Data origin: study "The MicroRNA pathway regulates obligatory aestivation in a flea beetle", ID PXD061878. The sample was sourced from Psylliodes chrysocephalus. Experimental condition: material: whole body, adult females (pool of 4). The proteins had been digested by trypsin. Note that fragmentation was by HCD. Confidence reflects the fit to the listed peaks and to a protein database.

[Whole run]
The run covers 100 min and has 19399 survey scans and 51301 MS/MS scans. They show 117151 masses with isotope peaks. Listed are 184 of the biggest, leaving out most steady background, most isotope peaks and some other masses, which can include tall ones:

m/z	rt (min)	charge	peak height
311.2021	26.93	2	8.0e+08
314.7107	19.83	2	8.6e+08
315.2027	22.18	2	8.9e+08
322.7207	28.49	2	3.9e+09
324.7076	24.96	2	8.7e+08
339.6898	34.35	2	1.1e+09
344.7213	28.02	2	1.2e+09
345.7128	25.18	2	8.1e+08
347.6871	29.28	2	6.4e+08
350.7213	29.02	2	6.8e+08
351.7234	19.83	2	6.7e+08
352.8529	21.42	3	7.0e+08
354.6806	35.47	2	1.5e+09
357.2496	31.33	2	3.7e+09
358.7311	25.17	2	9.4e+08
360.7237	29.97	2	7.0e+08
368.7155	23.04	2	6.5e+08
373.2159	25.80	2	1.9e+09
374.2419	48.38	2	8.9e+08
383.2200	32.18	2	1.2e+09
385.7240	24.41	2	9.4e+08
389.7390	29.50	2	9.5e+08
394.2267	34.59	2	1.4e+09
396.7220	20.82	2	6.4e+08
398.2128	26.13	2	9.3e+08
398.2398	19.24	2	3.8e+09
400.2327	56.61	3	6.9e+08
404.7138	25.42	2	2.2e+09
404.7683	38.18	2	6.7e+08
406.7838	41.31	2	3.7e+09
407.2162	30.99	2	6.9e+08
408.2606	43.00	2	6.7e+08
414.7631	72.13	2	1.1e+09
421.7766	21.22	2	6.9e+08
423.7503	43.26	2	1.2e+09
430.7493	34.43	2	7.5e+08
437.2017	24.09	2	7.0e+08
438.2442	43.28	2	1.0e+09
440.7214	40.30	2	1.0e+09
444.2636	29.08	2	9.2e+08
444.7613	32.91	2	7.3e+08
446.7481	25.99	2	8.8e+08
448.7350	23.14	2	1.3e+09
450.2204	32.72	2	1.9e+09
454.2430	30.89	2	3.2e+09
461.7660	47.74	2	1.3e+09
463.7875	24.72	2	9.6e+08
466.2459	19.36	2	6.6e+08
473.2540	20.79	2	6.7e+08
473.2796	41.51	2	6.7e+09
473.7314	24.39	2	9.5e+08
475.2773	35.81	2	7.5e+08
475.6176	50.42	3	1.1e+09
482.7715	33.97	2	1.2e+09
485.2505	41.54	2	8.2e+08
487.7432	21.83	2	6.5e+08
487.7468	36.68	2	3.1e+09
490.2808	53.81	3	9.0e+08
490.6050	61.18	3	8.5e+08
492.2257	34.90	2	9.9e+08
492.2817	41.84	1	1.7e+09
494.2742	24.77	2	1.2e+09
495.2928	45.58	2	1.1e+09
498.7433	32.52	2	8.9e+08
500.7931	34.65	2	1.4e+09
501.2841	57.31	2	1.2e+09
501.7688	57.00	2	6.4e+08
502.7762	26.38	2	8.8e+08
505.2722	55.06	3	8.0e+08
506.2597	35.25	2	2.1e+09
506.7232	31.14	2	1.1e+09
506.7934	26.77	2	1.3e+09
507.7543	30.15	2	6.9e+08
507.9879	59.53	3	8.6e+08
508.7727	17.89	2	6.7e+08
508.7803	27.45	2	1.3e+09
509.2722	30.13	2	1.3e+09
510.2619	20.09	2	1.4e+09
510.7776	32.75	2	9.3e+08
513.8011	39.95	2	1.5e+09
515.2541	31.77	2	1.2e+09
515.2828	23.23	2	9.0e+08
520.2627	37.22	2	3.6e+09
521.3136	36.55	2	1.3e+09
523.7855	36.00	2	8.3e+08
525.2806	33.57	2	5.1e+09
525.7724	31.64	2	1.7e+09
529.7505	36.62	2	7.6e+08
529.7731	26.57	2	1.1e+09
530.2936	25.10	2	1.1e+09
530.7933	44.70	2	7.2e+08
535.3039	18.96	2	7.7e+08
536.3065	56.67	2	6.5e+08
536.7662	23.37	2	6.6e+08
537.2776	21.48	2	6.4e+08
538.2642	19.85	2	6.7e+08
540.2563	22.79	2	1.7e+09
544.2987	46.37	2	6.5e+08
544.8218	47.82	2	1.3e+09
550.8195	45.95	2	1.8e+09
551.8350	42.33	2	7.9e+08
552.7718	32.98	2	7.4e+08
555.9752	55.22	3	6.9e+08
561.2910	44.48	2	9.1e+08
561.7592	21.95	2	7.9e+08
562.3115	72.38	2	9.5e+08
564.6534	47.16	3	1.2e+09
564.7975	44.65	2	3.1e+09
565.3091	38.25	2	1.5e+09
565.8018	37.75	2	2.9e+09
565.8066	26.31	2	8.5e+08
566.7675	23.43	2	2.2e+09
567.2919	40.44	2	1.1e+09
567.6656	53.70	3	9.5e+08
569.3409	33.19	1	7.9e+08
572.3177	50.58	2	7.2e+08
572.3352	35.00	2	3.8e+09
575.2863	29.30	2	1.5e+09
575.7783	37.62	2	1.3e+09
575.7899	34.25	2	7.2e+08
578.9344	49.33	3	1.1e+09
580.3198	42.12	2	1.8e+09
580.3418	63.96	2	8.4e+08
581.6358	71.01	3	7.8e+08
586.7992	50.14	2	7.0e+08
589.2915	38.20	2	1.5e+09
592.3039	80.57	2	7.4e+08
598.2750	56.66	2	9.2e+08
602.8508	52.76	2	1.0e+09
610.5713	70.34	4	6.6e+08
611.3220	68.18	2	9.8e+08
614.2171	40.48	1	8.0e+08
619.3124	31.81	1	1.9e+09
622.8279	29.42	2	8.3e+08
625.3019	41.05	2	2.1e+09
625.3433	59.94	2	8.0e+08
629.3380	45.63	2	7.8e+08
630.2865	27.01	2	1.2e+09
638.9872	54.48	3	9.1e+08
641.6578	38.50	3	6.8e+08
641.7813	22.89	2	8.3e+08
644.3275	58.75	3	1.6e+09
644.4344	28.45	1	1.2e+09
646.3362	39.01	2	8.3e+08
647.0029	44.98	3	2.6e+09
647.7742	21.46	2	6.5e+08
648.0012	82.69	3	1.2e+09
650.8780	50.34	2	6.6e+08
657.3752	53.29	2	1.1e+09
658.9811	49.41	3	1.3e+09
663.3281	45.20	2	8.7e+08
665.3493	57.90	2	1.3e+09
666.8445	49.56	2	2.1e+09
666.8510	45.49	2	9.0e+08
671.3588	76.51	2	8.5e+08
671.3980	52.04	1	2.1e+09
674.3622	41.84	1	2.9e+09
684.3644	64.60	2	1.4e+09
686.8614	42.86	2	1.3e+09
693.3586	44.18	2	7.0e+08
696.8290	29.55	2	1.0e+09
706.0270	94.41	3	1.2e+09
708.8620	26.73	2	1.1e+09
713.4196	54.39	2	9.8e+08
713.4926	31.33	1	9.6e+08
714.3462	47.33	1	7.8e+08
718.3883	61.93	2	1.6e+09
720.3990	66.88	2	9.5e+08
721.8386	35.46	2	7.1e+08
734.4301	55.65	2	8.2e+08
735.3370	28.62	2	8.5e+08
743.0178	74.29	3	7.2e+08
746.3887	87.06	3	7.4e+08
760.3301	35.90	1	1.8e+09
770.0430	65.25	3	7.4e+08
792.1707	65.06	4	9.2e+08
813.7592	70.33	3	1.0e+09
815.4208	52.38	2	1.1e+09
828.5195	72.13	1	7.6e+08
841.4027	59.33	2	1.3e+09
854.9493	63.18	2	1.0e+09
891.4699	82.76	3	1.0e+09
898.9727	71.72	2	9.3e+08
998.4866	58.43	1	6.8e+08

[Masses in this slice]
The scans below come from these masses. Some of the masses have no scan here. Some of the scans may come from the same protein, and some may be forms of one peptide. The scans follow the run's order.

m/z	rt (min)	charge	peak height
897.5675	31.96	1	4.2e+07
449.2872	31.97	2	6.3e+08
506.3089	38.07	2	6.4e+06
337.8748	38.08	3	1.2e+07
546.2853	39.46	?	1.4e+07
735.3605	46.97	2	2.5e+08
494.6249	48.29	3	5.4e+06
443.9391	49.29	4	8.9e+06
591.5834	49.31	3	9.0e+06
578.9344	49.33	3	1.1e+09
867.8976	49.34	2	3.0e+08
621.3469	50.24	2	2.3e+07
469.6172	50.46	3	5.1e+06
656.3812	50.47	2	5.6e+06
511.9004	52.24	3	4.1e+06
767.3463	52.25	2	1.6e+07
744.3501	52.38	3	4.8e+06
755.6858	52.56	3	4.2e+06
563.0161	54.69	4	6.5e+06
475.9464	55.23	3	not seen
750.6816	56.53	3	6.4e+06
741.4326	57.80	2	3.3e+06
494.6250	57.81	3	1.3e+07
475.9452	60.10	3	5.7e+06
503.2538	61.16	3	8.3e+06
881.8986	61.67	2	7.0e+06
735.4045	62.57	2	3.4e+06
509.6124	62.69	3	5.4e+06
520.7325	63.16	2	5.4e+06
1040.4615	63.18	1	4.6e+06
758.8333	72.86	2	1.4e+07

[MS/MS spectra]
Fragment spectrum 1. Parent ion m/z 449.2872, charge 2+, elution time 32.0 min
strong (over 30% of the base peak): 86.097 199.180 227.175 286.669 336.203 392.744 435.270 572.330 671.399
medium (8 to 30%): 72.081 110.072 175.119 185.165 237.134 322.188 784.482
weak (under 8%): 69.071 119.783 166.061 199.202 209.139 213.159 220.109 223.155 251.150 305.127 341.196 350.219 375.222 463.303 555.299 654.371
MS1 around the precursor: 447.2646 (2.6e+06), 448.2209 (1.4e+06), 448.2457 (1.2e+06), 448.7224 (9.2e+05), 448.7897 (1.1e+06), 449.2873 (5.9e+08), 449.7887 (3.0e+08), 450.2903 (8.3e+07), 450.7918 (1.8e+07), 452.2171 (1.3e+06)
Proposed peptide: ILVHIFR
Probability correct: 0.99
Not ruled out: none close
Source protein: Uncharacterized protein (PSYICH_LOCUS1702, A0A9P0CBI3)
Fragment ions: imm V 72.08; imm L/I 86.10; imm H 110.07; y1 175.12; LV-28 internal 185.17; a2 199.18; VH-28 internal 209.14; LV internal 213.16; HI-28 internal 223.16; b2 227.18; VH internal 237.13; HI internal 251.15; y4(2+) 286.67; y2 322.19; y5(2+) 336.20; LVH internal 350.22; y6(2+) 392.74; y3 435.27; b4 463.30; y4-17 555.30; y4 572.33; y5-17 654.37; y5 671.40; y6 784.48

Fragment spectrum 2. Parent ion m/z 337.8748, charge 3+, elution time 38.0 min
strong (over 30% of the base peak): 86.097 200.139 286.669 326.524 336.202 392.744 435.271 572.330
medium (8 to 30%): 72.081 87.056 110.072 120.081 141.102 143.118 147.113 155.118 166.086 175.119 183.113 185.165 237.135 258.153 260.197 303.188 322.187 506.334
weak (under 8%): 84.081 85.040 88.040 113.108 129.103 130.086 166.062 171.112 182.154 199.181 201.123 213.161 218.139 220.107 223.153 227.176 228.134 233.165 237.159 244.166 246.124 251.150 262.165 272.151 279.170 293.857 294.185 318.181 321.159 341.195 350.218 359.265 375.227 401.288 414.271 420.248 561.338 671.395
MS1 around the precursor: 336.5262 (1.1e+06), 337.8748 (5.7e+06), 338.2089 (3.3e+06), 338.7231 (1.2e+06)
Against scan 1, the neutral mass is about 114.04 Da heavier. Shared peaks include that scan's y1, y2, y3, y4, y4(2+), y5, y5(2+) and y6(2+).
Proposed peptide: NILVHIFR
Probability correct: 0.99
Not ruled out: none close
Source protein: Uncharacterized protein (PSYICH_LOCUS1702, A0A9P0CBI3)
Fragment ions: imm V 72.08; imm L/I 86.10; a1 87.06; imm H 110.07; imm F 120.08; y1 175.12; LV-28 internal 185.17; IL-28 internal 199.18; a2 200.14; LV internal 213.16; y3(2+) 218.14; HI-28 internal 223.15; IL internal 227.18; b2 228.13; VH internal 237.14; HI internal 251.15; y6(3+) 262.17; y4(2+) 286.67; y2 322.19; y5(2+) 336.20; LVH internal 350.22; y6(2+) 392.74; y3 435.27; y4 572.33; y5 671.40

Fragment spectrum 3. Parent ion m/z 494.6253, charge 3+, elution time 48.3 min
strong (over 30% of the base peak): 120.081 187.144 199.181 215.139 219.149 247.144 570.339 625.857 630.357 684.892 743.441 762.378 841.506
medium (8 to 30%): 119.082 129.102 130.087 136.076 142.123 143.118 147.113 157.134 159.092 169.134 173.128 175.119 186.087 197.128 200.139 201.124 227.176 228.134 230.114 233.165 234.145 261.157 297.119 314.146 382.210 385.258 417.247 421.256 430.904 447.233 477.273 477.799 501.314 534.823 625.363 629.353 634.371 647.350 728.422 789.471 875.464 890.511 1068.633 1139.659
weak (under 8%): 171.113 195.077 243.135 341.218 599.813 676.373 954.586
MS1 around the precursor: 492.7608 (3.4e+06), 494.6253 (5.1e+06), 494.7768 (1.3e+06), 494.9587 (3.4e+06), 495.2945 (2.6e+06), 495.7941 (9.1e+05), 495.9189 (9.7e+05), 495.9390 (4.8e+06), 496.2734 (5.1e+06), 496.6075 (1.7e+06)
Proposed peptide: ITQANILVH[+57.0215]IFR
Probability correct: 0.70
Not ruled out: none close
Source protein: Uncharacterized protein (PSYICH_LOCUS1702, A0A9P0CBI3), if the peptide is right
Fragment ions: imm F 120.08; y1 175.12; a2 187.14; b2-18 197.13; b2 215.14; QAN internal 314.15; NIL internal 341.22; y6(2+) 421.26; y7(2+) 477.80; y8(2+) 534.82; y9(2+) 570.34; y10-17(2+) 625.86; y4 629.35; y10(2+) 634.37; y11-17(2+) 676.37; y11(2+) 684.89; y5 728.42; y6 841.51; y7 954.59; y8 1068.63

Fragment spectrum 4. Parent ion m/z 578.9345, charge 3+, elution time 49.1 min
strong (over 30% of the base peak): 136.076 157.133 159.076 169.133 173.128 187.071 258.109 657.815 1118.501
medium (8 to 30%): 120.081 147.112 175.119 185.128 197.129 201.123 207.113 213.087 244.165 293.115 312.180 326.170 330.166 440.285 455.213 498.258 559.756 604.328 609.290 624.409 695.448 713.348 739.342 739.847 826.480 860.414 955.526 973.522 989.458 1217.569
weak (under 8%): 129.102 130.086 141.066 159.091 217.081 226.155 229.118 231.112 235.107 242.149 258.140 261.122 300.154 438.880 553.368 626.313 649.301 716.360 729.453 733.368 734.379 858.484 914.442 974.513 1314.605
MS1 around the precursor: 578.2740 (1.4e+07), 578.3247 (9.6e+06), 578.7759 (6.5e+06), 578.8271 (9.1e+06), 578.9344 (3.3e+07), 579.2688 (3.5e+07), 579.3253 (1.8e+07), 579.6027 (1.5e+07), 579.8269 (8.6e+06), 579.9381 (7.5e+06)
Proposed peptide: DAAYPVEEFSQWHR
Probability correct: 0.99
Not ruled out: none close
Source protein: Uncharacterized protein (PSYICH_LOCUS1702, A0A9P0CBI3)
Fragment ions: imm F 120.08; imm Y 136.08; a2 159.08; imm W 159.09; PV-28 internal 169.13; y1 175.12; b2 187.07; PV internal 197.13; VE-28 internal 201.12; AY-28 internal 207.11; VE internal 229.12; AY internal 235.11; b3 258.11; YP internal 261.12; y2 312.18; PVE internal 326.17; PVEE internal 455.21; y3 498.26; y8(2+) 559.76; y9(2+) 609.29; y4 626.31; y10-17(2+) 649.30; y10(2+) 657.82; y5 713.35; y11(2+) 739.34; y11(2+)+i 739.85; y6 860.41; y7 989.46; y8 1118.50; y9 1217.57

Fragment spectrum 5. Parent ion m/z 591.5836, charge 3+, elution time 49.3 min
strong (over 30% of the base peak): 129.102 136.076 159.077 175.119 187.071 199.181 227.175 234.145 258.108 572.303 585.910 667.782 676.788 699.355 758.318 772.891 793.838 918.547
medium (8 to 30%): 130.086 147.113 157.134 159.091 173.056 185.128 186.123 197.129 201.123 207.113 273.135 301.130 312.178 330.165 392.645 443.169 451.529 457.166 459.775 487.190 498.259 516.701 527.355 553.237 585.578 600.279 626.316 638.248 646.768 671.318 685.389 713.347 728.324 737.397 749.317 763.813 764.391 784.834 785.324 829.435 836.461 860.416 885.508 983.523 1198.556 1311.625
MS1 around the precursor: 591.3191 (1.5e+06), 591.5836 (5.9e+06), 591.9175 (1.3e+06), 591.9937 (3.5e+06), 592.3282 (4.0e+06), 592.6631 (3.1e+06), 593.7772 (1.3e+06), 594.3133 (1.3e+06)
Against scan 4, this peptide measures about 37.95 Da heavier. The peaks in common include that scan's b2, b3, y1, y2, y3, y4, y5 and y6. Moved by the same mass, divided by the ion's charge: that scan's y10(2+) to 676.79, y11(2+) to 758.32.
Proposed peptide: DAAYPVEEFSQWHR + a calcium ion in place of two protons (+37.947 Da) (site open)
Probability correct: 0.90
Not ruled out: none close
Source protein: Uncharacterized protein (PSYICH_LOCUS1702, A0A9P0CBI3)
Fragment ions: imm Y 136.08; a2 159.08; imm W 159.09; y1 175.12; b2 187.07; PV internal 197.13; b3 258.11; y2 312.18; y3 498.26; y13(3+) 553.24; parent-18(3+) 585.58; parent-17(3+) 585.91; y4 626.32; y10-18(2+) 667.78; y10(2+) 676.79; y5 713.35; b7-18 728.32; y11-18(2+) 749.32; y11(2+) 758.32; y12-18(2+) 784.83; y12-17(2+) 785.32; y12(2+) 793.84; y6 860.42

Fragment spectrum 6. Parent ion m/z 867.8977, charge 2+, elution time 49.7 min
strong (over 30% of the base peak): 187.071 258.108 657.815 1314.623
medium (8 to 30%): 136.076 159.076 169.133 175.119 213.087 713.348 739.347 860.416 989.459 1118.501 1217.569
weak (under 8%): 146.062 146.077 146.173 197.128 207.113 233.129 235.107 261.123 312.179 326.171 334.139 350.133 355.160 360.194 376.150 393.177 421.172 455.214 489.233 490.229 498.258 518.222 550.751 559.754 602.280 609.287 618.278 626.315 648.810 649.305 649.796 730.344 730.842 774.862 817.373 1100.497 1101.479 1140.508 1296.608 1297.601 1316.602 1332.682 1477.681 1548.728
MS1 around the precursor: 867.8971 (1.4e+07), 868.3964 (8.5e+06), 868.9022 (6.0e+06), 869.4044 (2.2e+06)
The same neutral mass as scan 4, at another charge. The peaks in common include scan 4's y6, y7, y8, y8(2+), y9, y9(2+), y10(2+) and y11(2+).
Proposed peptide: DAAYPVEEFSQWHR
Probability correct: 0.99
Not ruled out: none close
Source protein: Uncharacterized protein (PSYICH_LOCUS1702, A0A9P0CBI3)
Fragment ions: imm Y 136.08; a2 159.08; PV-28 internal 169.13; y1 175.12; b2 187.07; PV internal 197.13; AY-28 internal 207.11; YP-28 internal 233.13; AY internal 235.11; b3 258.11; YP internal 261.12; y2 312.18; PVE internal 326.17; YPV internal 360.19; a4 393.18; b4 421.17; PVEE internal 455.21; YPVE internal 489.23; a5 490.23; y3 498.26; b5 518.22; y8-18(2+) 550.75; y8(2+) 559.75; PVEEF internal 602.28; y9(2+) 609.29; y4 626.32; y10-18(2+) 648.81; y10-17(2+) 649.31; y10(2+) 657.82; y5 713.35; y11-18(2+) 730.34; y11-18(2+)+i 730.84; y11(2+) 739.35; y12(2+) 774.86; y6 860.42; y7 989.46; y8-18 1100.50; y8-17 1101.48; y8 1118.50; y9 1217.57; y10-18 1296.61; y10-17 1297.60; y10 1314.62; y11 1477.68; y12 1548.73

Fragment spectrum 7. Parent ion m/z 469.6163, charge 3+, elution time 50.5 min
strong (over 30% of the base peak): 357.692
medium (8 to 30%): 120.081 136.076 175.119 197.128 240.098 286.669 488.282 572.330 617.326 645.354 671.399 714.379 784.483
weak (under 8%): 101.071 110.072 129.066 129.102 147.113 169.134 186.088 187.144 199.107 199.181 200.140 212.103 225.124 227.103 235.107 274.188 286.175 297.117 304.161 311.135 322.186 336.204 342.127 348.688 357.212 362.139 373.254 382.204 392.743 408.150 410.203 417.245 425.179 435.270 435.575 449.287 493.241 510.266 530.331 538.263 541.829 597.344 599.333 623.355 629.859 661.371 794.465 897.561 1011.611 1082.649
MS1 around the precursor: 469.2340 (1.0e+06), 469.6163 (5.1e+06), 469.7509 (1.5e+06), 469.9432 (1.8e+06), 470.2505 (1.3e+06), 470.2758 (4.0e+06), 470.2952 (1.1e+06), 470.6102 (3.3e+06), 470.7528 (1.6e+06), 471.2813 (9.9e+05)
Relative to scan 2, this peptide measures about 395.22 Da heavier. Recurring here: that scan's y1, y2, y3, y4, y4(2+), y5, y5(2+) and y6(2+). Shifted by that mass: that scan's b2 to 623.36 (b6 here).
Proposed peptide: IT[-18.0106]QANILVHIFR
Probability correct: 0.85
Not ruled out: none close
Source protein: Uncharacterized protein (PSYICH_LOCUS1702, A0A9P0CBI3)
Fragment ions: imm Q 101.07; imm H 110.07; imm F 120.08; a2 169.13; y1 175.12; b2 197.13; y4(2+) 286.67; y2 322.19; y5(2+) 336.20; y6(2+) 392.74; y3 435.27; y7(2+) 449.29; b5-17 493.24; b5 510.27; y9(2+) 541.83; y4 572.33; y10-17(2+) 597.34; b6 623.36; y5 671.40; y6 784.48; y7 897.56; y8 1011.61; y9 1082.65

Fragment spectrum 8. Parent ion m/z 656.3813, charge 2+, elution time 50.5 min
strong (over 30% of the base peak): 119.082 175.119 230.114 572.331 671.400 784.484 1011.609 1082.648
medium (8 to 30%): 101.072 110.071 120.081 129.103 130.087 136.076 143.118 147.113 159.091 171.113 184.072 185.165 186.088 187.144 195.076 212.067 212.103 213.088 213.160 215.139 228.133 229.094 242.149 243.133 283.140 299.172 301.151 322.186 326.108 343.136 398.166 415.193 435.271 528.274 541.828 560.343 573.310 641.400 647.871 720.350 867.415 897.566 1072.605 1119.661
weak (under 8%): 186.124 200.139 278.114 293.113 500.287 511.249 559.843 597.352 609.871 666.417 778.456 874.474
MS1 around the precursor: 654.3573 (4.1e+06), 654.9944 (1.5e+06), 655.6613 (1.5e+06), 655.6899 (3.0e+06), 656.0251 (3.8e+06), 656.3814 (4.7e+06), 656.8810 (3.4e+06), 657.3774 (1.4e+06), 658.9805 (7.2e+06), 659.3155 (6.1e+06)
Compared with scan 2, this peptide measures about 300.15 Da heavier. Recurring here: scan 2's y1, y2, y3, y4 and y5. Shifted by that mass: scan 2's b2 to 528.27 (b5 here).
Proposed peptide: TQANILVHIFR
Probability correct: 0.99
Not ruled out: none close
Source protein: Uncharacterized protein (PSYICH_LOCUS1702, A0A9P0CBI3)
Fragment ions: imm Q 101.07; imm H 110.07; imm F 120.08; y1 175.12; LV-28 internal 185.17; AN internal 186.09; NI-28 internal 200.14; b2-18 212.10; b2-17 213.09; LV internal 213.16; NI internal 228.13; b2 230.11; b3-18 283.14; ANI internal 299.17; b3 301.15; y2 322.19; b4-17 398.17; b4 415.19; y3 435.27; a5 500.29; b5-17 511.25; b5 528.27; y9(2+) 541.83; y4 572.33; parent-17(2+) 647.87; y5 671.40; y6 784.48; y7 897.57; y8 1011.61; y9 1082.65

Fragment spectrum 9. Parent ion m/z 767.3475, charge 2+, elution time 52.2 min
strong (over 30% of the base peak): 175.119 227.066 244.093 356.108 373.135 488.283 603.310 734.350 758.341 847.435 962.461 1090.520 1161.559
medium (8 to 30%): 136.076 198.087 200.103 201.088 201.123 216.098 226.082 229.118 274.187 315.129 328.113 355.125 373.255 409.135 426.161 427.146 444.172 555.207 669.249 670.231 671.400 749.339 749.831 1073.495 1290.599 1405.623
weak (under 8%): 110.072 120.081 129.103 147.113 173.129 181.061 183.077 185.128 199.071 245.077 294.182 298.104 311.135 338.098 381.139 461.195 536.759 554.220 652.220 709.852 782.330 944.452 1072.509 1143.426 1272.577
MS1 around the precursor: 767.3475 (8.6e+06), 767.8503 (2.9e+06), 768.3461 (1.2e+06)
Proposed peptide: QDEAQDLMDDVVR
Probability correct: 0.99
Not ruled out: none close
Source protein: Uncharacterized protein (PSYICH_LOCUS1702, A0A9P0CBI3)
Fragment ions: y1 175.12; EA-18 internal 183.08; AQ internal 200.10; EA internal 201.09; DL-28 internal 201.12; a2 216.10; b2-18 226.08; b2-17 227.07; DL internal 229.12; b2 244.09; DE internal 245.08; y2 274.19; AQD internal 315.13; b3-18 355.13; b3-17 356.11; b3 373.14; y3 373.26; b4-18 426.16; b4-17 427.15; b4 444.17; y4 488.28; y9-18(2+) 536.76; b5-18 554.22; b5-17 555.21; y5 603.31; b6-18 669.25; b6-17 670.23; y6 734.35; parent-18(2+) 758.34; b7-18 782.33; y7 847.44; y8-18 944.45; y8 962.46; y9-18 1072.51; y9-17 1073.50; y9 1090.52; b10-18 1143.43; y10 1161.56; y11 1290.60; y12 1405.62

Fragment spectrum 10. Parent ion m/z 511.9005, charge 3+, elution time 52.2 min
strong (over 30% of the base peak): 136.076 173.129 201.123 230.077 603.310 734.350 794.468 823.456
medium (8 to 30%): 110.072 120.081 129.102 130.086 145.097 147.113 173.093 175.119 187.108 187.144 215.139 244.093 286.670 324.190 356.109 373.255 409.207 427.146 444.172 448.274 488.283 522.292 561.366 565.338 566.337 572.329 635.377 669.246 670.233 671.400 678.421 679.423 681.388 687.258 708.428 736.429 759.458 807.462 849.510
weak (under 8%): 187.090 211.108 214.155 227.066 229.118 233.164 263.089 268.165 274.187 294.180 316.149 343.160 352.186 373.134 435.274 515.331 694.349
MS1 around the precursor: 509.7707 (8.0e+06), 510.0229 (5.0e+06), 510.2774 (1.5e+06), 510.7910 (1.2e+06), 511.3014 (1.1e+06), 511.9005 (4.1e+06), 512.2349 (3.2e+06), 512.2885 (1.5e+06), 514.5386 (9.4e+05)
The same neutral mass as scan 9, at another charge and at about the same time. The peaks in common include scan 9's b3, b4, y1, y2, y3, y4, y5 and y6.
Proposed peptide: QDEAQDLMDDVVR
Probability correct: 0.99
Not ruled out: none close
Source protein: Uncharacterized protein (PSYICH_LOCUS1702, A0A9P0CBI3)
Fragment ions: y1 175.12; b2-17 227.07; b2 244.09; y2 274.19; b3-17 356.11; b3 373.13; y3 373.26; b4-17 427.15; b4 444.17; y4 488.28; y5 603.31; b6-18 669.25; b6-17 670.23; b6 687.26; y6 734.35
Further peaks fit a co-eluting peptide: SIDFITSLK (2+, m/z 512.29): y1 147.11; b2 201.12; b3 316.15; y4 448.27; y6 708.43; y7 823.46

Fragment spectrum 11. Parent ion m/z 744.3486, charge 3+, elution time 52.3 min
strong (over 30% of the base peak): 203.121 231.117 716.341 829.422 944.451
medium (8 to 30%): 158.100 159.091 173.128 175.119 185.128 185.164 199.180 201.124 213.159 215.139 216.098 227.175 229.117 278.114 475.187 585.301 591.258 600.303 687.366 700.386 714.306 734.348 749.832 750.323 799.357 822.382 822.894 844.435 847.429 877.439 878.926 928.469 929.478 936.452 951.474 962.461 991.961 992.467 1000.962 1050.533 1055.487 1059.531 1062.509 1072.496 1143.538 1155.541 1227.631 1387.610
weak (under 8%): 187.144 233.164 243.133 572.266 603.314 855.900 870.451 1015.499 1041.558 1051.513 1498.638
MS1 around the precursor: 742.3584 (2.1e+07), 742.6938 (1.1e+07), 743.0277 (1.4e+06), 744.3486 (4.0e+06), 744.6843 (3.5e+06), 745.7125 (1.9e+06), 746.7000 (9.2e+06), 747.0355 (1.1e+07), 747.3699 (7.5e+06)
Proposed peptide: unknown

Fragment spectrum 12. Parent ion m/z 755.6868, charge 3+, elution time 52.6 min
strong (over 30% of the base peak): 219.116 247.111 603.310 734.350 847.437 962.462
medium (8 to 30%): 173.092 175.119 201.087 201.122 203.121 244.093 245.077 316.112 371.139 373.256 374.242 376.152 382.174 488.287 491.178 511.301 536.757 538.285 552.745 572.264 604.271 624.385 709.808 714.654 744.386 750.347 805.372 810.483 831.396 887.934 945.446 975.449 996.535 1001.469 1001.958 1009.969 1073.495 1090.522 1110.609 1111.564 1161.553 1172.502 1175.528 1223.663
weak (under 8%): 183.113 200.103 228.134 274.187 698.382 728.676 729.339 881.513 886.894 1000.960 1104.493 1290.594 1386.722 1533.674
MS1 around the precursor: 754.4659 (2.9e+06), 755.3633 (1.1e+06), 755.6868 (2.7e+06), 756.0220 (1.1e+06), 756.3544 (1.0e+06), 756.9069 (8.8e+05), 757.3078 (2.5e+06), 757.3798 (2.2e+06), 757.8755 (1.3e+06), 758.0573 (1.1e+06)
Compared with scan 9, this peptide measures about 731.36 Da heavier. The peaks in common include that scan's y4, y5, y6, y7, y8, y9, y10 and y11. Shifted by that mass: that scan's b2 to 975.45 (b8 here), b3 to 1104.49 (b9 here), b4 to 1175.53 (b10 here).
Proposed peptide: M[+15.9949]VEDLKQDEAQDLMDDVVR
Probability correct: 0.99
Not ruled out: none close
Source protein: Uncharacterized protein (PSYICH_LOCUS1702, A0A9P0CBI3)
Fragment ions: EA-28 internal 173.09; y1 175.12; b2-64 183.11; AQ internal 200.10; EA internal 201.09; a2 219.12; QD internal 244.09; ED internal 245.08; b2 247.11; y2 274.19; DEA internal 316.11; y3 373.26; b3 376.15; y4 488.29; b4 491.18; y9-18(2+) 536.76; b9(2+) 552.75; y5 603.31; b5 604.27; b12(2+) 709.81; y6 734.35; y14(2+) 831.40; y7 847.44; y15(2+) 887.93; y16(2+) 945.45; y8 962.46; b8 975.45; y17-18(2+) 1000.96; y17-17(2+) 1001.47; y17(2+) 1009.97; y9-17 1073.50; y9 1090.52; b9 1104.49; y10 1161.55; b10 1175.53; y11 1290.59; y13 1533.67

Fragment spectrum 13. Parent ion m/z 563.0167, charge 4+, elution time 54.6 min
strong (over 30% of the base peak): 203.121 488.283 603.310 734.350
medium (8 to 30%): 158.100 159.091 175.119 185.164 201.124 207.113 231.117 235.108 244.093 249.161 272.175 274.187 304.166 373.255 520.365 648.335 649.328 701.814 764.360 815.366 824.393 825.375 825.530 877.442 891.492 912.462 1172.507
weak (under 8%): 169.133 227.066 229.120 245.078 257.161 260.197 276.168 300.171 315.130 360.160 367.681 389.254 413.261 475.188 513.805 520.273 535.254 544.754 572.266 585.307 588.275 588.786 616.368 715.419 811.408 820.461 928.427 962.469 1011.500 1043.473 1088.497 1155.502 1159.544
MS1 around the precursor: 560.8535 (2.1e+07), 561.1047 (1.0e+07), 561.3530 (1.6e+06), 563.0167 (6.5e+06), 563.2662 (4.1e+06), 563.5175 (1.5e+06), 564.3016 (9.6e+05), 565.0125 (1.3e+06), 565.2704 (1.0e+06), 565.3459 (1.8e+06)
Against scan 12, this peptide measures about 16.00 Da lighter. Recurring here: scan 12's y1, y2, y3, y4, y5, y6 and y8. Moved by the same mass: that scan's b2 to 231.12, b3 to 360.16, b4 to 475.19, b5 to 588.28, b9 to 1088.50.
Proposed peptide: MVEDLKQDEAQDLMDDVVR
Probability correct: 0.99
Not ruled out: none close
Source protein: Uncharacterized protein (PSYICH_LOCUS1702, A0A9P0CBI3)
Fragment ions: y1 175.12; VE-28 internal 201.12; a2 203.12; ED-18 internal 227.07; VE internal 229.12; b2 231.12; QD internal 244.09; ED internal 245.08; y2-17 257.16; y2 274.19; AQD internal 315.13; b3 360.16; y6(2+) 367.68; y3 373.26; b4 475.19; y4 488.28; b9(2+) 544.75; y10-18(2+) 572.27; y5-18 585.31; b5 588.28; y5 603.31; b12(2+) 701.81; y6 734.35; b14-17(2+) 815.37; y8 962.47; b9 1088.50; b10 1159.54

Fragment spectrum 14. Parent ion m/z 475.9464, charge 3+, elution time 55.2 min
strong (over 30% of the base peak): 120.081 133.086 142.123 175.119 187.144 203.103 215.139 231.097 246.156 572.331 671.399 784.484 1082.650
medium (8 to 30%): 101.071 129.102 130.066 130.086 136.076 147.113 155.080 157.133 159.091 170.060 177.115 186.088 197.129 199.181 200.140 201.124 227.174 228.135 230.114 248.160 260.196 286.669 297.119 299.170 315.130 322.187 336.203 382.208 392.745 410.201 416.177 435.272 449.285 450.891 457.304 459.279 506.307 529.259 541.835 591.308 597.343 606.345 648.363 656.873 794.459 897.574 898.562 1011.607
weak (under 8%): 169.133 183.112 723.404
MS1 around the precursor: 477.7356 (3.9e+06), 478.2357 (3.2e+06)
Relative to scan 7, the neutral mass is about 18.99 Da heavier. Recurring here: that scan's y5, y5(2+), y6, y6(2+), y7, y7(2+), y8 and y9. Moved by the same mass: scan 7's b5 to 529.26.
Proposed peptide: ITQ[+0.9840]ANILVHIFR
Probability correct: 0.99
Not ruled out: none close
Source protein: Uncharacterized protein (PSYICH_LOCUS1702, A0A9P0CBI3)
Fragment ions: imm F 120.08; y1 175.12; AN internal 186.09; a2 187.14; b2-18 197.13; IL-28 internal 199.18; NI-28 internal 200.14; TQ[+0.9840]-28 internal 203.10; b2 215.14; IL internal 227.17; NI internal 228.14; TQ[+0.9840] internal 231.10; y4(2+) 286.67; ANI internal 299.17; Q[+0.9840]AN internal 315.13; y2 322.19; y5(2+) 336.20; y6(2+) 392.75; TQ[+0.9840]AN internal 416.18; y3 435.27; y7(2+) 449.29; y8(2+) 506.31; b5 529.26; y4 572.33; y10(2+) 606.35; y11-17(2+) 648.36; y11(2+) 656.87; y5 671.40; y6 784.48; y7 897.57; y8 1011.61; y9 1082.65

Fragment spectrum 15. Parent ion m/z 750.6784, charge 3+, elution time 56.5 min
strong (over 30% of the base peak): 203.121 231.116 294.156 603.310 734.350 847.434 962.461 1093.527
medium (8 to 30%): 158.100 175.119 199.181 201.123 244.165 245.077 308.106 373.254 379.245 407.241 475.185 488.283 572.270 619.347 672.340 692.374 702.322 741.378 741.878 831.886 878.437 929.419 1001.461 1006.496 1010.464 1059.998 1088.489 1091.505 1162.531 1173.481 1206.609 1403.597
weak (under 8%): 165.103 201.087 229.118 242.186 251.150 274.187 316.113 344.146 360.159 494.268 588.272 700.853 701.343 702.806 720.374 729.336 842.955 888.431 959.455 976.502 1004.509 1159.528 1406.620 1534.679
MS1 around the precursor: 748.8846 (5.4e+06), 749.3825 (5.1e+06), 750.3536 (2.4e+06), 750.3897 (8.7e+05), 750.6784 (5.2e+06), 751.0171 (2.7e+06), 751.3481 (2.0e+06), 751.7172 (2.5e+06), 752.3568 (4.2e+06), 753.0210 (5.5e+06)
Against scan 13, this peptide measures about 0.98 Da heavier. Recurring here: that scan's b10, y1, y2, y3, y4, y5, y6 and y8.
Proposed peptide: MVEDLKQDEAQ[+0.9840]DLMDDVVR
Probability correct: 0.99
Not ruled out: none close
Source protein: Uncharacterized protein (PSYICH_LOCUS1702, A0A9P0CBI3)
Fragment ions: y1 175.12; EA internal 201.09; VE-28 internal 201.12; a2 203.12; VE internal 229.12; b2 231.12; LK internal 242.19; ED internal 245.08; y2 274.19; DEA internal 316.11; VED internal 344.15; b3 360.16; y3 373.25; b4 475.19; y4 488.28; b5 588.27; y5 603.31; y6 734.35; y14(2+) 831.89; y7 847.43; y15(2+) 888.43; b8 959.46; y8 962.46; y17-18(2+) 1001.46; y17(2+) 1010.46; y18(2+) 1060.00; b9 1088.49; y9 1091.51; b10 1159.53; y10 1162.53; b12 1403.60; y12 1406.62; y13 1534.68

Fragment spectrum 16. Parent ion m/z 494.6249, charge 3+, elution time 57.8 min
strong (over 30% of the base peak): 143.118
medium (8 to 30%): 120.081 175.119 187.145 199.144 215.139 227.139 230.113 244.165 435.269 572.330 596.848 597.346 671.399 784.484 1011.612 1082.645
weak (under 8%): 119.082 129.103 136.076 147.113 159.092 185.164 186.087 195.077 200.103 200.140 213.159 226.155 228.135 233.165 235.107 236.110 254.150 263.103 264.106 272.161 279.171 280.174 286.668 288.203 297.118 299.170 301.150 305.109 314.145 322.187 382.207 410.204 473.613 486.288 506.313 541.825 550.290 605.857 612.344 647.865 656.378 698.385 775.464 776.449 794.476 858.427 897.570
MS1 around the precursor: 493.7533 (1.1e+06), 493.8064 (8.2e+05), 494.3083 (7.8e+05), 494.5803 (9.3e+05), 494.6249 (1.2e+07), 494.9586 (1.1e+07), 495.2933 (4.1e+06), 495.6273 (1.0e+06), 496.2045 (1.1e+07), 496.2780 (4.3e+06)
Against scan 14, the neutral mass is about 56.04 Da heavier. Shared peaks include that scan's y4, y4(2+), y5, y6, y7, y8, y8(2+) and y9.
Proposed peptide: [+57.0215]-ITQANILVHIFR
Probability correct: 0.85
Not ruled out: none close
Source protein: Uncharacterized protein (PSYICH_LOCUS1702, A0A9P0CBI3)
Fragment ions: imm F 120.08; a1 143.12; y1 175.12; LV-28 internal 185.16; AN internal 186.09; QA internal 200.10; NI-28 internal 200.14; LV internal 213.16; NI internal 228.14; TQ internal 230.11; a2 244.17; b2-18 254.15; b2 272.16; y4(2+) 286.67; ANI internal 299.17; TQA internal 301.15; QAN internal 314.15; y2 322.19; b3-18 382.21; y3 435.27; y8(2+) 506.31; y9(2+) 541.83; y4 572.33; y10-17(2+) 597.35; y10(2+) 605.86; y11-17(2+) 647.87; y11(2+) 656.38; y5 671.40; b6 698.39; y6 784.48; y7 897.57; y8 1011.61; y9 1082.65

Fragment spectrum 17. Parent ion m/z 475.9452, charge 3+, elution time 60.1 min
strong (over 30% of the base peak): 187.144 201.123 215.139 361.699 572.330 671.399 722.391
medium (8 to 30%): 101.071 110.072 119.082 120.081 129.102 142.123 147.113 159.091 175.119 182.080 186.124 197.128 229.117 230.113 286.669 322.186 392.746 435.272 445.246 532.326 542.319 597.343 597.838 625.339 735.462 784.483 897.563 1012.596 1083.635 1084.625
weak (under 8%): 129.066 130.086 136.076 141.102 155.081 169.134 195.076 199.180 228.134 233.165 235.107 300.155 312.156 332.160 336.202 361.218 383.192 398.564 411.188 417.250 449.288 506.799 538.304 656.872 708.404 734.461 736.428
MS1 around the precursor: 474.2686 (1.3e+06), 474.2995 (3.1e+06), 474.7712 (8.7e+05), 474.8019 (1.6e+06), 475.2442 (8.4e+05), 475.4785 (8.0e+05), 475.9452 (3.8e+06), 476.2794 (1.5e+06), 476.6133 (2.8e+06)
The same precursor as scan 14, but 5 min later. A modification may sit on another residue here, which would move the fragments between the two sites. Recurring here: scan 14's y4(2+), y5, y5(2+), y6, y6(2+), y7, y7(2+) and y11(2+).
Proposed peptide: ITQAN[+0.9840]ILVHIFR
Probability correct: 0.99
Not ruled out: none close
Source protein: Uncharacterized protein (PSYICH_LOCUS1702, A0A9P0CBI3)
Fragment ions: imm Q 101.07; imm H 110.07; imm F 120.08; y1 175.12; a2 187.14; b2-18 197.13; N[+0.9840]I-28 internal 201.12; b2 215.14; N[+0.9840]I internal 229.12; TQ internal 230.11; y4(2+) 286.67; AN[+0.9840]I internal 300.16; y2 322.19; y5(2+) 336.20; y6(2+) 392.75; y3 435.27; y7(2+) 449.29; y8(2+) 506.80; y9(2+) 542.32; y4 572.33; y10-17(2+) 597.84; y11(2+) 656.87; y5 671.40; y6 784.48; y7 897.56; y8 1012.60; y9 1083.64

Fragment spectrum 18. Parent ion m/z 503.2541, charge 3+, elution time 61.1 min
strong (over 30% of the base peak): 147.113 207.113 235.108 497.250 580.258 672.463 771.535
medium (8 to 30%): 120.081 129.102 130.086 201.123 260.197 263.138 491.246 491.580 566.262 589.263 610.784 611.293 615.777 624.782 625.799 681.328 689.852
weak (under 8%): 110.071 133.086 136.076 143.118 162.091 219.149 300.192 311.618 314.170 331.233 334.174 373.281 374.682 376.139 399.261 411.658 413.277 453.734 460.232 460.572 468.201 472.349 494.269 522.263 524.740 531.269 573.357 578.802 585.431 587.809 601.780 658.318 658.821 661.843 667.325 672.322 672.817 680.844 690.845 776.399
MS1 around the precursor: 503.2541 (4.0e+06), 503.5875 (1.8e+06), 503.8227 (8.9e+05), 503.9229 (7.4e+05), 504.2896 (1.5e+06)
Proposed peptide: EGFLHEAILEALK with a calcium ion in place of two protons (+37.947 Da); the site is not settled
Probability correct: 0.90
Not ruled out: none close
Source protein: Uncharacterized protein (PSYICH_LOCUS1702, A0A9P0CBI3)
Fragment ions: imm H 110.07; imm F 120.08; y1-18 129.10; y1-17 130.09; y1 147.11; y2 260.20; LEA internal 314.17; y3 331.23; b6(2+) 376.14; b7(2+) 411.66; y8-18(2+) 453.73; b8(2+) 468.20; parent-18(3+) 497.25; y9-18(2+) 522.26; b9(2+) 524.74; y9(2+) 531.27; y5 573.36; y10-18(2+) 578.80; b10-18(2+) 580.26; y10(2+) 587.81; b10(2+) 589.26; b11-18(2+) 615.78; b11(2+) 624.78; b12-18(2+) 672.32; y12-18(2+) 680.84; b12(2+) 681.33; y12(2+) 689.85

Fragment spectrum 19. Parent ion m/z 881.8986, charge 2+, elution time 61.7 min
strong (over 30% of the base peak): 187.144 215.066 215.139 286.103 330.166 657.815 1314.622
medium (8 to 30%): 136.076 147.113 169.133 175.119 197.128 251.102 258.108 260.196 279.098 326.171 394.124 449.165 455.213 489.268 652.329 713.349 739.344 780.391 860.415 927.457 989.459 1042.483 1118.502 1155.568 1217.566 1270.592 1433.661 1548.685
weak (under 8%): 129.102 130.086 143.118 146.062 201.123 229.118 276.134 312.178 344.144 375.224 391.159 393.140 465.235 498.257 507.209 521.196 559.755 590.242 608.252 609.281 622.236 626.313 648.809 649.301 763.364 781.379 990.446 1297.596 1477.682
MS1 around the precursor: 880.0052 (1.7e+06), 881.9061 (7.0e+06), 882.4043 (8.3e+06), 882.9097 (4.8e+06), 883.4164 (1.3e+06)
Against scan 4, this peptide measures about 28.00 Da heavier. The peaks in common include scan 4's y5, y6, y7, y8, y8(2+), y9, y10(2+) and y11(2+). Moved by the same mass: scan 4's b2 to 215.07, b3 to 286.10.
Proposed peptide: [+27.9949]-DAAYPVEEFSQWHR
Probability correct: 0.75
Not ruled out: none close
Source protein: Uncharacterized protein (PSYICH_LOCUS1702, A0A9P0CBI3), if the peptide is right
Fragment ions: imm Y 136.08; PV-28 internal 169.13; y1 175.12; PV internal 197.13; VE-28 internal 201.12; b2 215.07; VE internal 229.12; a3 258.11; b3 286.10; y2 312.18; PVE internal 326.17; b4 449.17; PVEE internal 455.21; y3 498.26; y8(2+) 559.76; y4 626.31; y10-18(2+) 648.81; y10-17(2+) 649.30; y10(2+) 657.82; y5 713.35; y11(2+) 739.34; y6 860.42; y7 989.46; y8 1118.50; y9 1217.57; y10-17 1297.60; y10 1314.62; y11 1477.68

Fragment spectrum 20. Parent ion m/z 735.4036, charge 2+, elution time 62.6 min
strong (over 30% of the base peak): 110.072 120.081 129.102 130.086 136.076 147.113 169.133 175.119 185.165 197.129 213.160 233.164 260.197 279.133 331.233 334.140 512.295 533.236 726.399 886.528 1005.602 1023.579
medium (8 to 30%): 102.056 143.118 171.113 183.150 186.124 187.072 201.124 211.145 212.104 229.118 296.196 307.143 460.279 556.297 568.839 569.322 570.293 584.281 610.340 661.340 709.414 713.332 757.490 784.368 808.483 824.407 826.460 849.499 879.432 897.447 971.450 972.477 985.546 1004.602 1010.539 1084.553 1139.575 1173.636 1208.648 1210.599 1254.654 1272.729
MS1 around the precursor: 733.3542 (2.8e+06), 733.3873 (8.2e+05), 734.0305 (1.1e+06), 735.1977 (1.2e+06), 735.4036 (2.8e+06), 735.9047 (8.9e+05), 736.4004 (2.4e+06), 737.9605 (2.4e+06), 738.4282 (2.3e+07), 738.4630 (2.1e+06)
Compared with scan 18, this peptide measures about 37.95 Da lighter. Recurring here: scan 18's y1, y2 and y3. Moved by the same mass, divided by the ion's charge: scan 18's b10(2+) to 570.29, y9(2+) to 512.30, y10(2+) to 568.84.
Proposed peptide: EGFLHEAILEALK
Probability correct: 0.99
Not ruled out: none close
Source protein: Uncharacterized protein (PSYICH_LOCUS1702, A0A9P0CBI3)
Fragment ions: a1 102.06; imm H 110.07; imm F 120.08; y1-18 129.10; y1-17 130.09; y1 147.11; b2 187.07; y2 260.20; y3 331.23; b3 334.14; y4 460.28; y9(2+) 512.30; y10(2+) 568.84; b10(2+) 570.29; b5 584.28; b6 713.33; parent-18(2+) 726.40; y7 757.49; b7 784.37; b8-18 879.43; y8 886.53; b8 897.45; b9 1010.54; y9 1023.58; b10 1139.58; b11 1210.60

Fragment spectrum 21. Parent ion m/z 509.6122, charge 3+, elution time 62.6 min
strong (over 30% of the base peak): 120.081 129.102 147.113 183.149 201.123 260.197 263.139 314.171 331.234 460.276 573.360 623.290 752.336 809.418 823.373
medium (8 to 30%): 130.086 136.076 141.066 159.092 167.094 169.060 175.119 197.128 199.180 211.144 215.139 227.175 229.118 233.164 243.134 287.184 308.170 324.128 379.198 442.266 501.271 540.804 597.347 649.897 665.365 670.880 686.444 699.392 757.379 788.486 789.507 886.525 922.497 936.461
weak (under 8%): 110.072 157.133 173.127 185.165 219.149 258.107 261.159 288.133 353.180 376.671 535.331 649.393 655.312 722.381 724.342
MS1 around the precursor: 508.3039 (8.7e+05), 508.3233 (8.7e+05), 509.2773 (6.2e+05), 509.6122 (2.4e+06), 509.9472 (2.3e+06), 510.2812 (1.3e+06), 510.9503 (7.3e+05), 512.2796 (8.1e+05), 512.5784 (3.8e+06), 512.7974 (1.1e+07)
Relative to scan 20, the neutral mass is about 57.02 Da heavier. The peaks in common include that scan's y1, y2, y3, y4 and y8. Moved by the same mass, divided by the ion's charge: that scan's y9(2+) to 540.80, y10(2+) to 597.35.
Proposed peptide: EGFLH[+57.0215]EAILEALK
Probability correct: 0.90
Not ruled out: none close
Source protein: Uncharacterized protein (PSYICH_LOCUS1702, A0A9P0CBI3)
Fragment ions: imm H 110.07; imm F 120.08; y1-18 129.10; y1-17 130.09; y1 147.11; b2-18 169.06; IL-28 internal 199.18; LE-28 internal 215.14; IL internal 227.18; FL-28 internal 233.16; LE internal 243.13; y2 260.20; FL internal 261.16; y5(2+) 287.18; LH[+57.0215] internal 308.17; EAI internal 314.17; H[+57.0215]E internal 324.13; y3 331.23; b6-18(2+) 376.67; y4-18 442.27; y4 460.28; y9(2+) 540.80; y5 573.36; y10(2+) 597.35; b5-18 623.29; y11(2+) 670.88; y6 686.44; y12(2+) 699.39; b6-18 752.34; b7-18 823.37; y8 886.53; b8-18 936.46

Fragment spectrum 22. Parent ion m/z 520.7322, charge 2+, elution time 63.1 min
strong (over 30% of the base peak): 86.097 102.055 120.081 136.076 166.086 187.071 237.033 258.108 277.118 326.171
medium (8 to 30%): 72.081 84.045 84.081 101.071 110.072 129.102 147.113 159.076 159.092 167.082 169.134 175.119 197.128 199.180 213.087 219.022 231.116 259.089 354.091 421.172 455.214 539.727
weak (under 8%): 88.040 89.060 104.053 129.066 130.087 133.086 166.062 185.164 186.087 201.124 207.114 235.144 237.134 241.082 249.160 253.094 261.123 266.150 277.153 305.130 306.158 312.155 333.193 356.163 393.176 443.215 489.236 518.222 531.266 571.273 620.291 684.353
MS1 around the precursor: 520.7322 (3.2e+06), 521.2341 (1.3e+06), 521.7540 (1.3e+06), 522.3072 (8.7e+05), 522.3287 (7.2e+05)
Relative to scan 6, the neutral mass is about 694.33 Da lighter. Shared peaks include that scan's b2, b3, b4 and b5. Moved by the same mass: that scan's y6 to 166.09 (y1 here), y10 to 620.29 (y5 here).
Proposed peptide: DAAYPVEEF
Probability correct: 0.95
Not ruled out: none close
Source protein: Uncharacterized protein (PSYICH_LOCUS1702, A0A9P0CBI3)
Fragment ions: imm V 72.08; imm E-18 84.05; a1 88.04; imm E 102.06; imm F 120.08; imm Y 136.08; a2 159.08; y1 166.09; b2 187.07; b3 258.11; y2-18 277.12; PVE internal 326.17; a4 393.18; b4 421.17; PVEE internal 455.21; YPVE internal 489.24; b5 518.22; y5 620.29

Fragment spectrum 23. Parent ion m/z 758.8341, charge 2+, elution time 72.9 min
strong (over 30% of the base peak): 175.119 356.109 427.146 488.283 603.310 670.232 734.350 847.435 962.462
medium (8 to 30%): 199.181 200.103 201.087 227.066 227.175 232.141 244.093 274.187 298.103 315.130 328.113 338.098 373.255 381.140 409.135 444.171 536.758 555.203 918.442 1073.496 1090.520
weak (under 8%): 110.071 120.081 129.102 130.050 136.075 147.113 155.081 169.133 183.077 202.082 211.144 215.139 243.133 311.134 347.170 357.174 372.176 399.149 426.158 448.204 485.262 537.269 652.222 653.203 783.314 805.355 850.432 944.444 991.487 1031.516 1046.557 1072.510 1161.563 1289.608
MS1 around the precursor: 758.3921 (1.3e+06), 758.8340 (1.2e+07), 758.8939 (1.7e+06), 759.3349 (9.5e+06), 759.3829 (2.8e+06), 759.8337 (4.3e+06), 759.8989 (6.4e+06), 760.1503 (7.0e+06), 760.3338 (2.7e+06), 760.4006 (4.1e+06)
Relative to scan 10, the neutral mass is about 17.03 Da lighter. Recurring here: that scan's y1, y2, y3, y4, y5 and y6. Shifted by that mass: that scan's b2 to 227.07, b3 to 356.11, b4 to 427.15, b6 to 670.23.
Proposed peptide: [-17.0265]-QDEAQDLMDDVVR
Probability correct: 0.99
Not ruled out: none close
Source protein: Uncharacterized protein (PSYICH_LOCUS1702, A0A9P0CBI3)
Fragment ions: y1 175.12; EA-18 internal 183.08; AQ internal 200.10; EA internal 201.09; b2 227.07; QD internal 244.09; y2 274.19; AQD internal 315.13; a3 328.11; b3-18 338.10; b3 356.11; y3 373.26; a4 399.15; b4-18 409.14; b4 427.15; DEAQ internal 444.17; y4 488.28; y9-18(2+) 536.76; b5 555.20; y5 603.31; b6-18 652.22; b6-17 653.20; b6 670.23; y6 734.35; b7 783.31; y7 847.44; y8-18 944.44; y8 962.46; y9-18 1072.51; y9-17 1073.50; y9 1090.52; y10 1161.56

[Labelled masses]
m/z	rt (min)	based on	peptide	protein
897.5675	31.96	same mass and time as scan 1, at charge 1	ILVHIFR	Uncharacterized protein (A0A9P0CBI3)
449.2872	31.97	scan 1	ILVHIFR	Uncharacterized protein (A0A9P0CBI3)
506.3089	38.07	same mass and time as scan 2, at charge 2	NILVHIFR	Uncharacterized protein (A0A9P0CBI3)
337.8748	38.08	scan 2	NILVHIFR	Uncharacterized protein (A0A9P0CBI3)
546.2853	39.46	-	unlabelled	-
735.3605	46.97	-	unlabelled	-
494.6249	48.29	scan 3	ITQANILVH[+57.0215]IFR (uncertain)	Uncharacterized protein (A0A9P0CBI3), if the peptide is right
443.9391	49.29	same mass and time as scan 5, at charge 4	DAAYPVEEFSQWHR plus a calcium ion in place of two protons (+37.947 Da), site not determined	Uncharacterized protein (A0A9P0CBI3)
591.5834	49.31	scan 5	DAAYPVEEFSQWHR + a calcium ion in place of two protons (+37.947 Da) (site open)	Uncharacterized protein (A0A9P0CBI3)
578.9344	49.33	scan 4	DAAYPVEEFSQWHR	Uncharacterized protein (A0A9P0CBI3)
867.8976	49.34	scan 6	DAAYPVEEFSQWHR	Uncharacterized protein (A0A9P0CBI3)
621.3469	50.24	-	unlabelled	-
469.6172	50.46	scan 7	IT[-18.0106]QANILVHIFR	Uncharacterized protein (A0A9P0CBI3)
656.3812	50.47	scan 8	TQANILVHIFR	Uncharacterized protein (A0A9P0CBI3)
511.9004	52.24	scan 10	QDEAQDLMDDVVR	Uncharacterized protein (A0A9P0CBI3)
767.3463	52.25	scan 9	QDEAQDLMDDVVR	Uncharacterized protein (A0A9P0CBI3)
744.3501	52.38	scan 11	unlabelled	-
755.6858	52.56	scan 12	M[+15.9949]VEDLKQDEAQDLMDDVVR	Uncharacterized protein (A0A9P0CBI3)
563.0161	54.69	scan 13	MVEDLKQDEAQDLMDDVVR	Uncharacterized protein (A0A9P0CBI3)
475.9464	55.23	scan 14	ITQ[+0.9840]ANILVHIFR	Uncharacterized protein (A0A9P0CBI3)
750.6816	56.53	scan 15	MVEDLKQDEAQ[+0.9840]DLMDDVVR	Uncharacterized protein (A0A9P0CBI3)
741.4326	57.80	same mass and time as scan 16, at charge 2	[+57.0215]-ITQANILVHIFR	Uncharacterized protein (A0A9P0CBI3)
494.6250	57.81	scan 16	[+57.0215]-ITQANILVHIFR	Uncharacterized protein (A0A9P0CBI3)
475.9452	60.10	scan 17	ITQAN[+0.9840]ILVHIFR	Uncharacterized protein (A0A9P0CBI3)
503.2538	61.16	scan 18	EGFLHEAILEALK with a calcium ion in place of two protons (+37.947 Da) (unlocalised)	Uncharacterized protein (A0A9P0CBI3)
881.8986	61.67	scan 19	[+27.9949]-DAAYPVEEFSQWHR (uncertain)	Uncharacterized protein (A0A9P0CBI3), if the peptide is right
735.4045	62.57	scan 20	EGFLHEAILEALK	Uncharacterized protein (A0A9P0CBI3)
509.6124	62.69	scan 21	EGFLH[+57.0215]EAILEALK	Uncharacterized protein (A0A9P0CBI3)
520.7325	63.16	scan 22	DAAYPVEEF	Uncharacterized protein (A0A9P0CBI3)
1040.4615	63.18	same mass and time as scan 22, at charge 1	DAAYPVEEF	Uncharacterized protein (A0A9P0CBI3)
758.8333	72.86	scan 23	[-17.0265]-QDEAQDLMDDVVR	Uncharacterized protein (A0A9P0CBI3)

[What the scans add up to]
- Scans 1, 2, 4, 5, 6, 7, 8, 9, 10, 12, 13, 14, 15, 16, 17, 18, 20, 21, 22 and 23: 9 peptides of Uncharacterized protein (PSYICH_LOCUS1702, A0A9P0CBI3). These scans cover residues 97-108, 132-144, 151-169 and 175-188 of its 375 residues. Scans 3 and 19 may belong here too.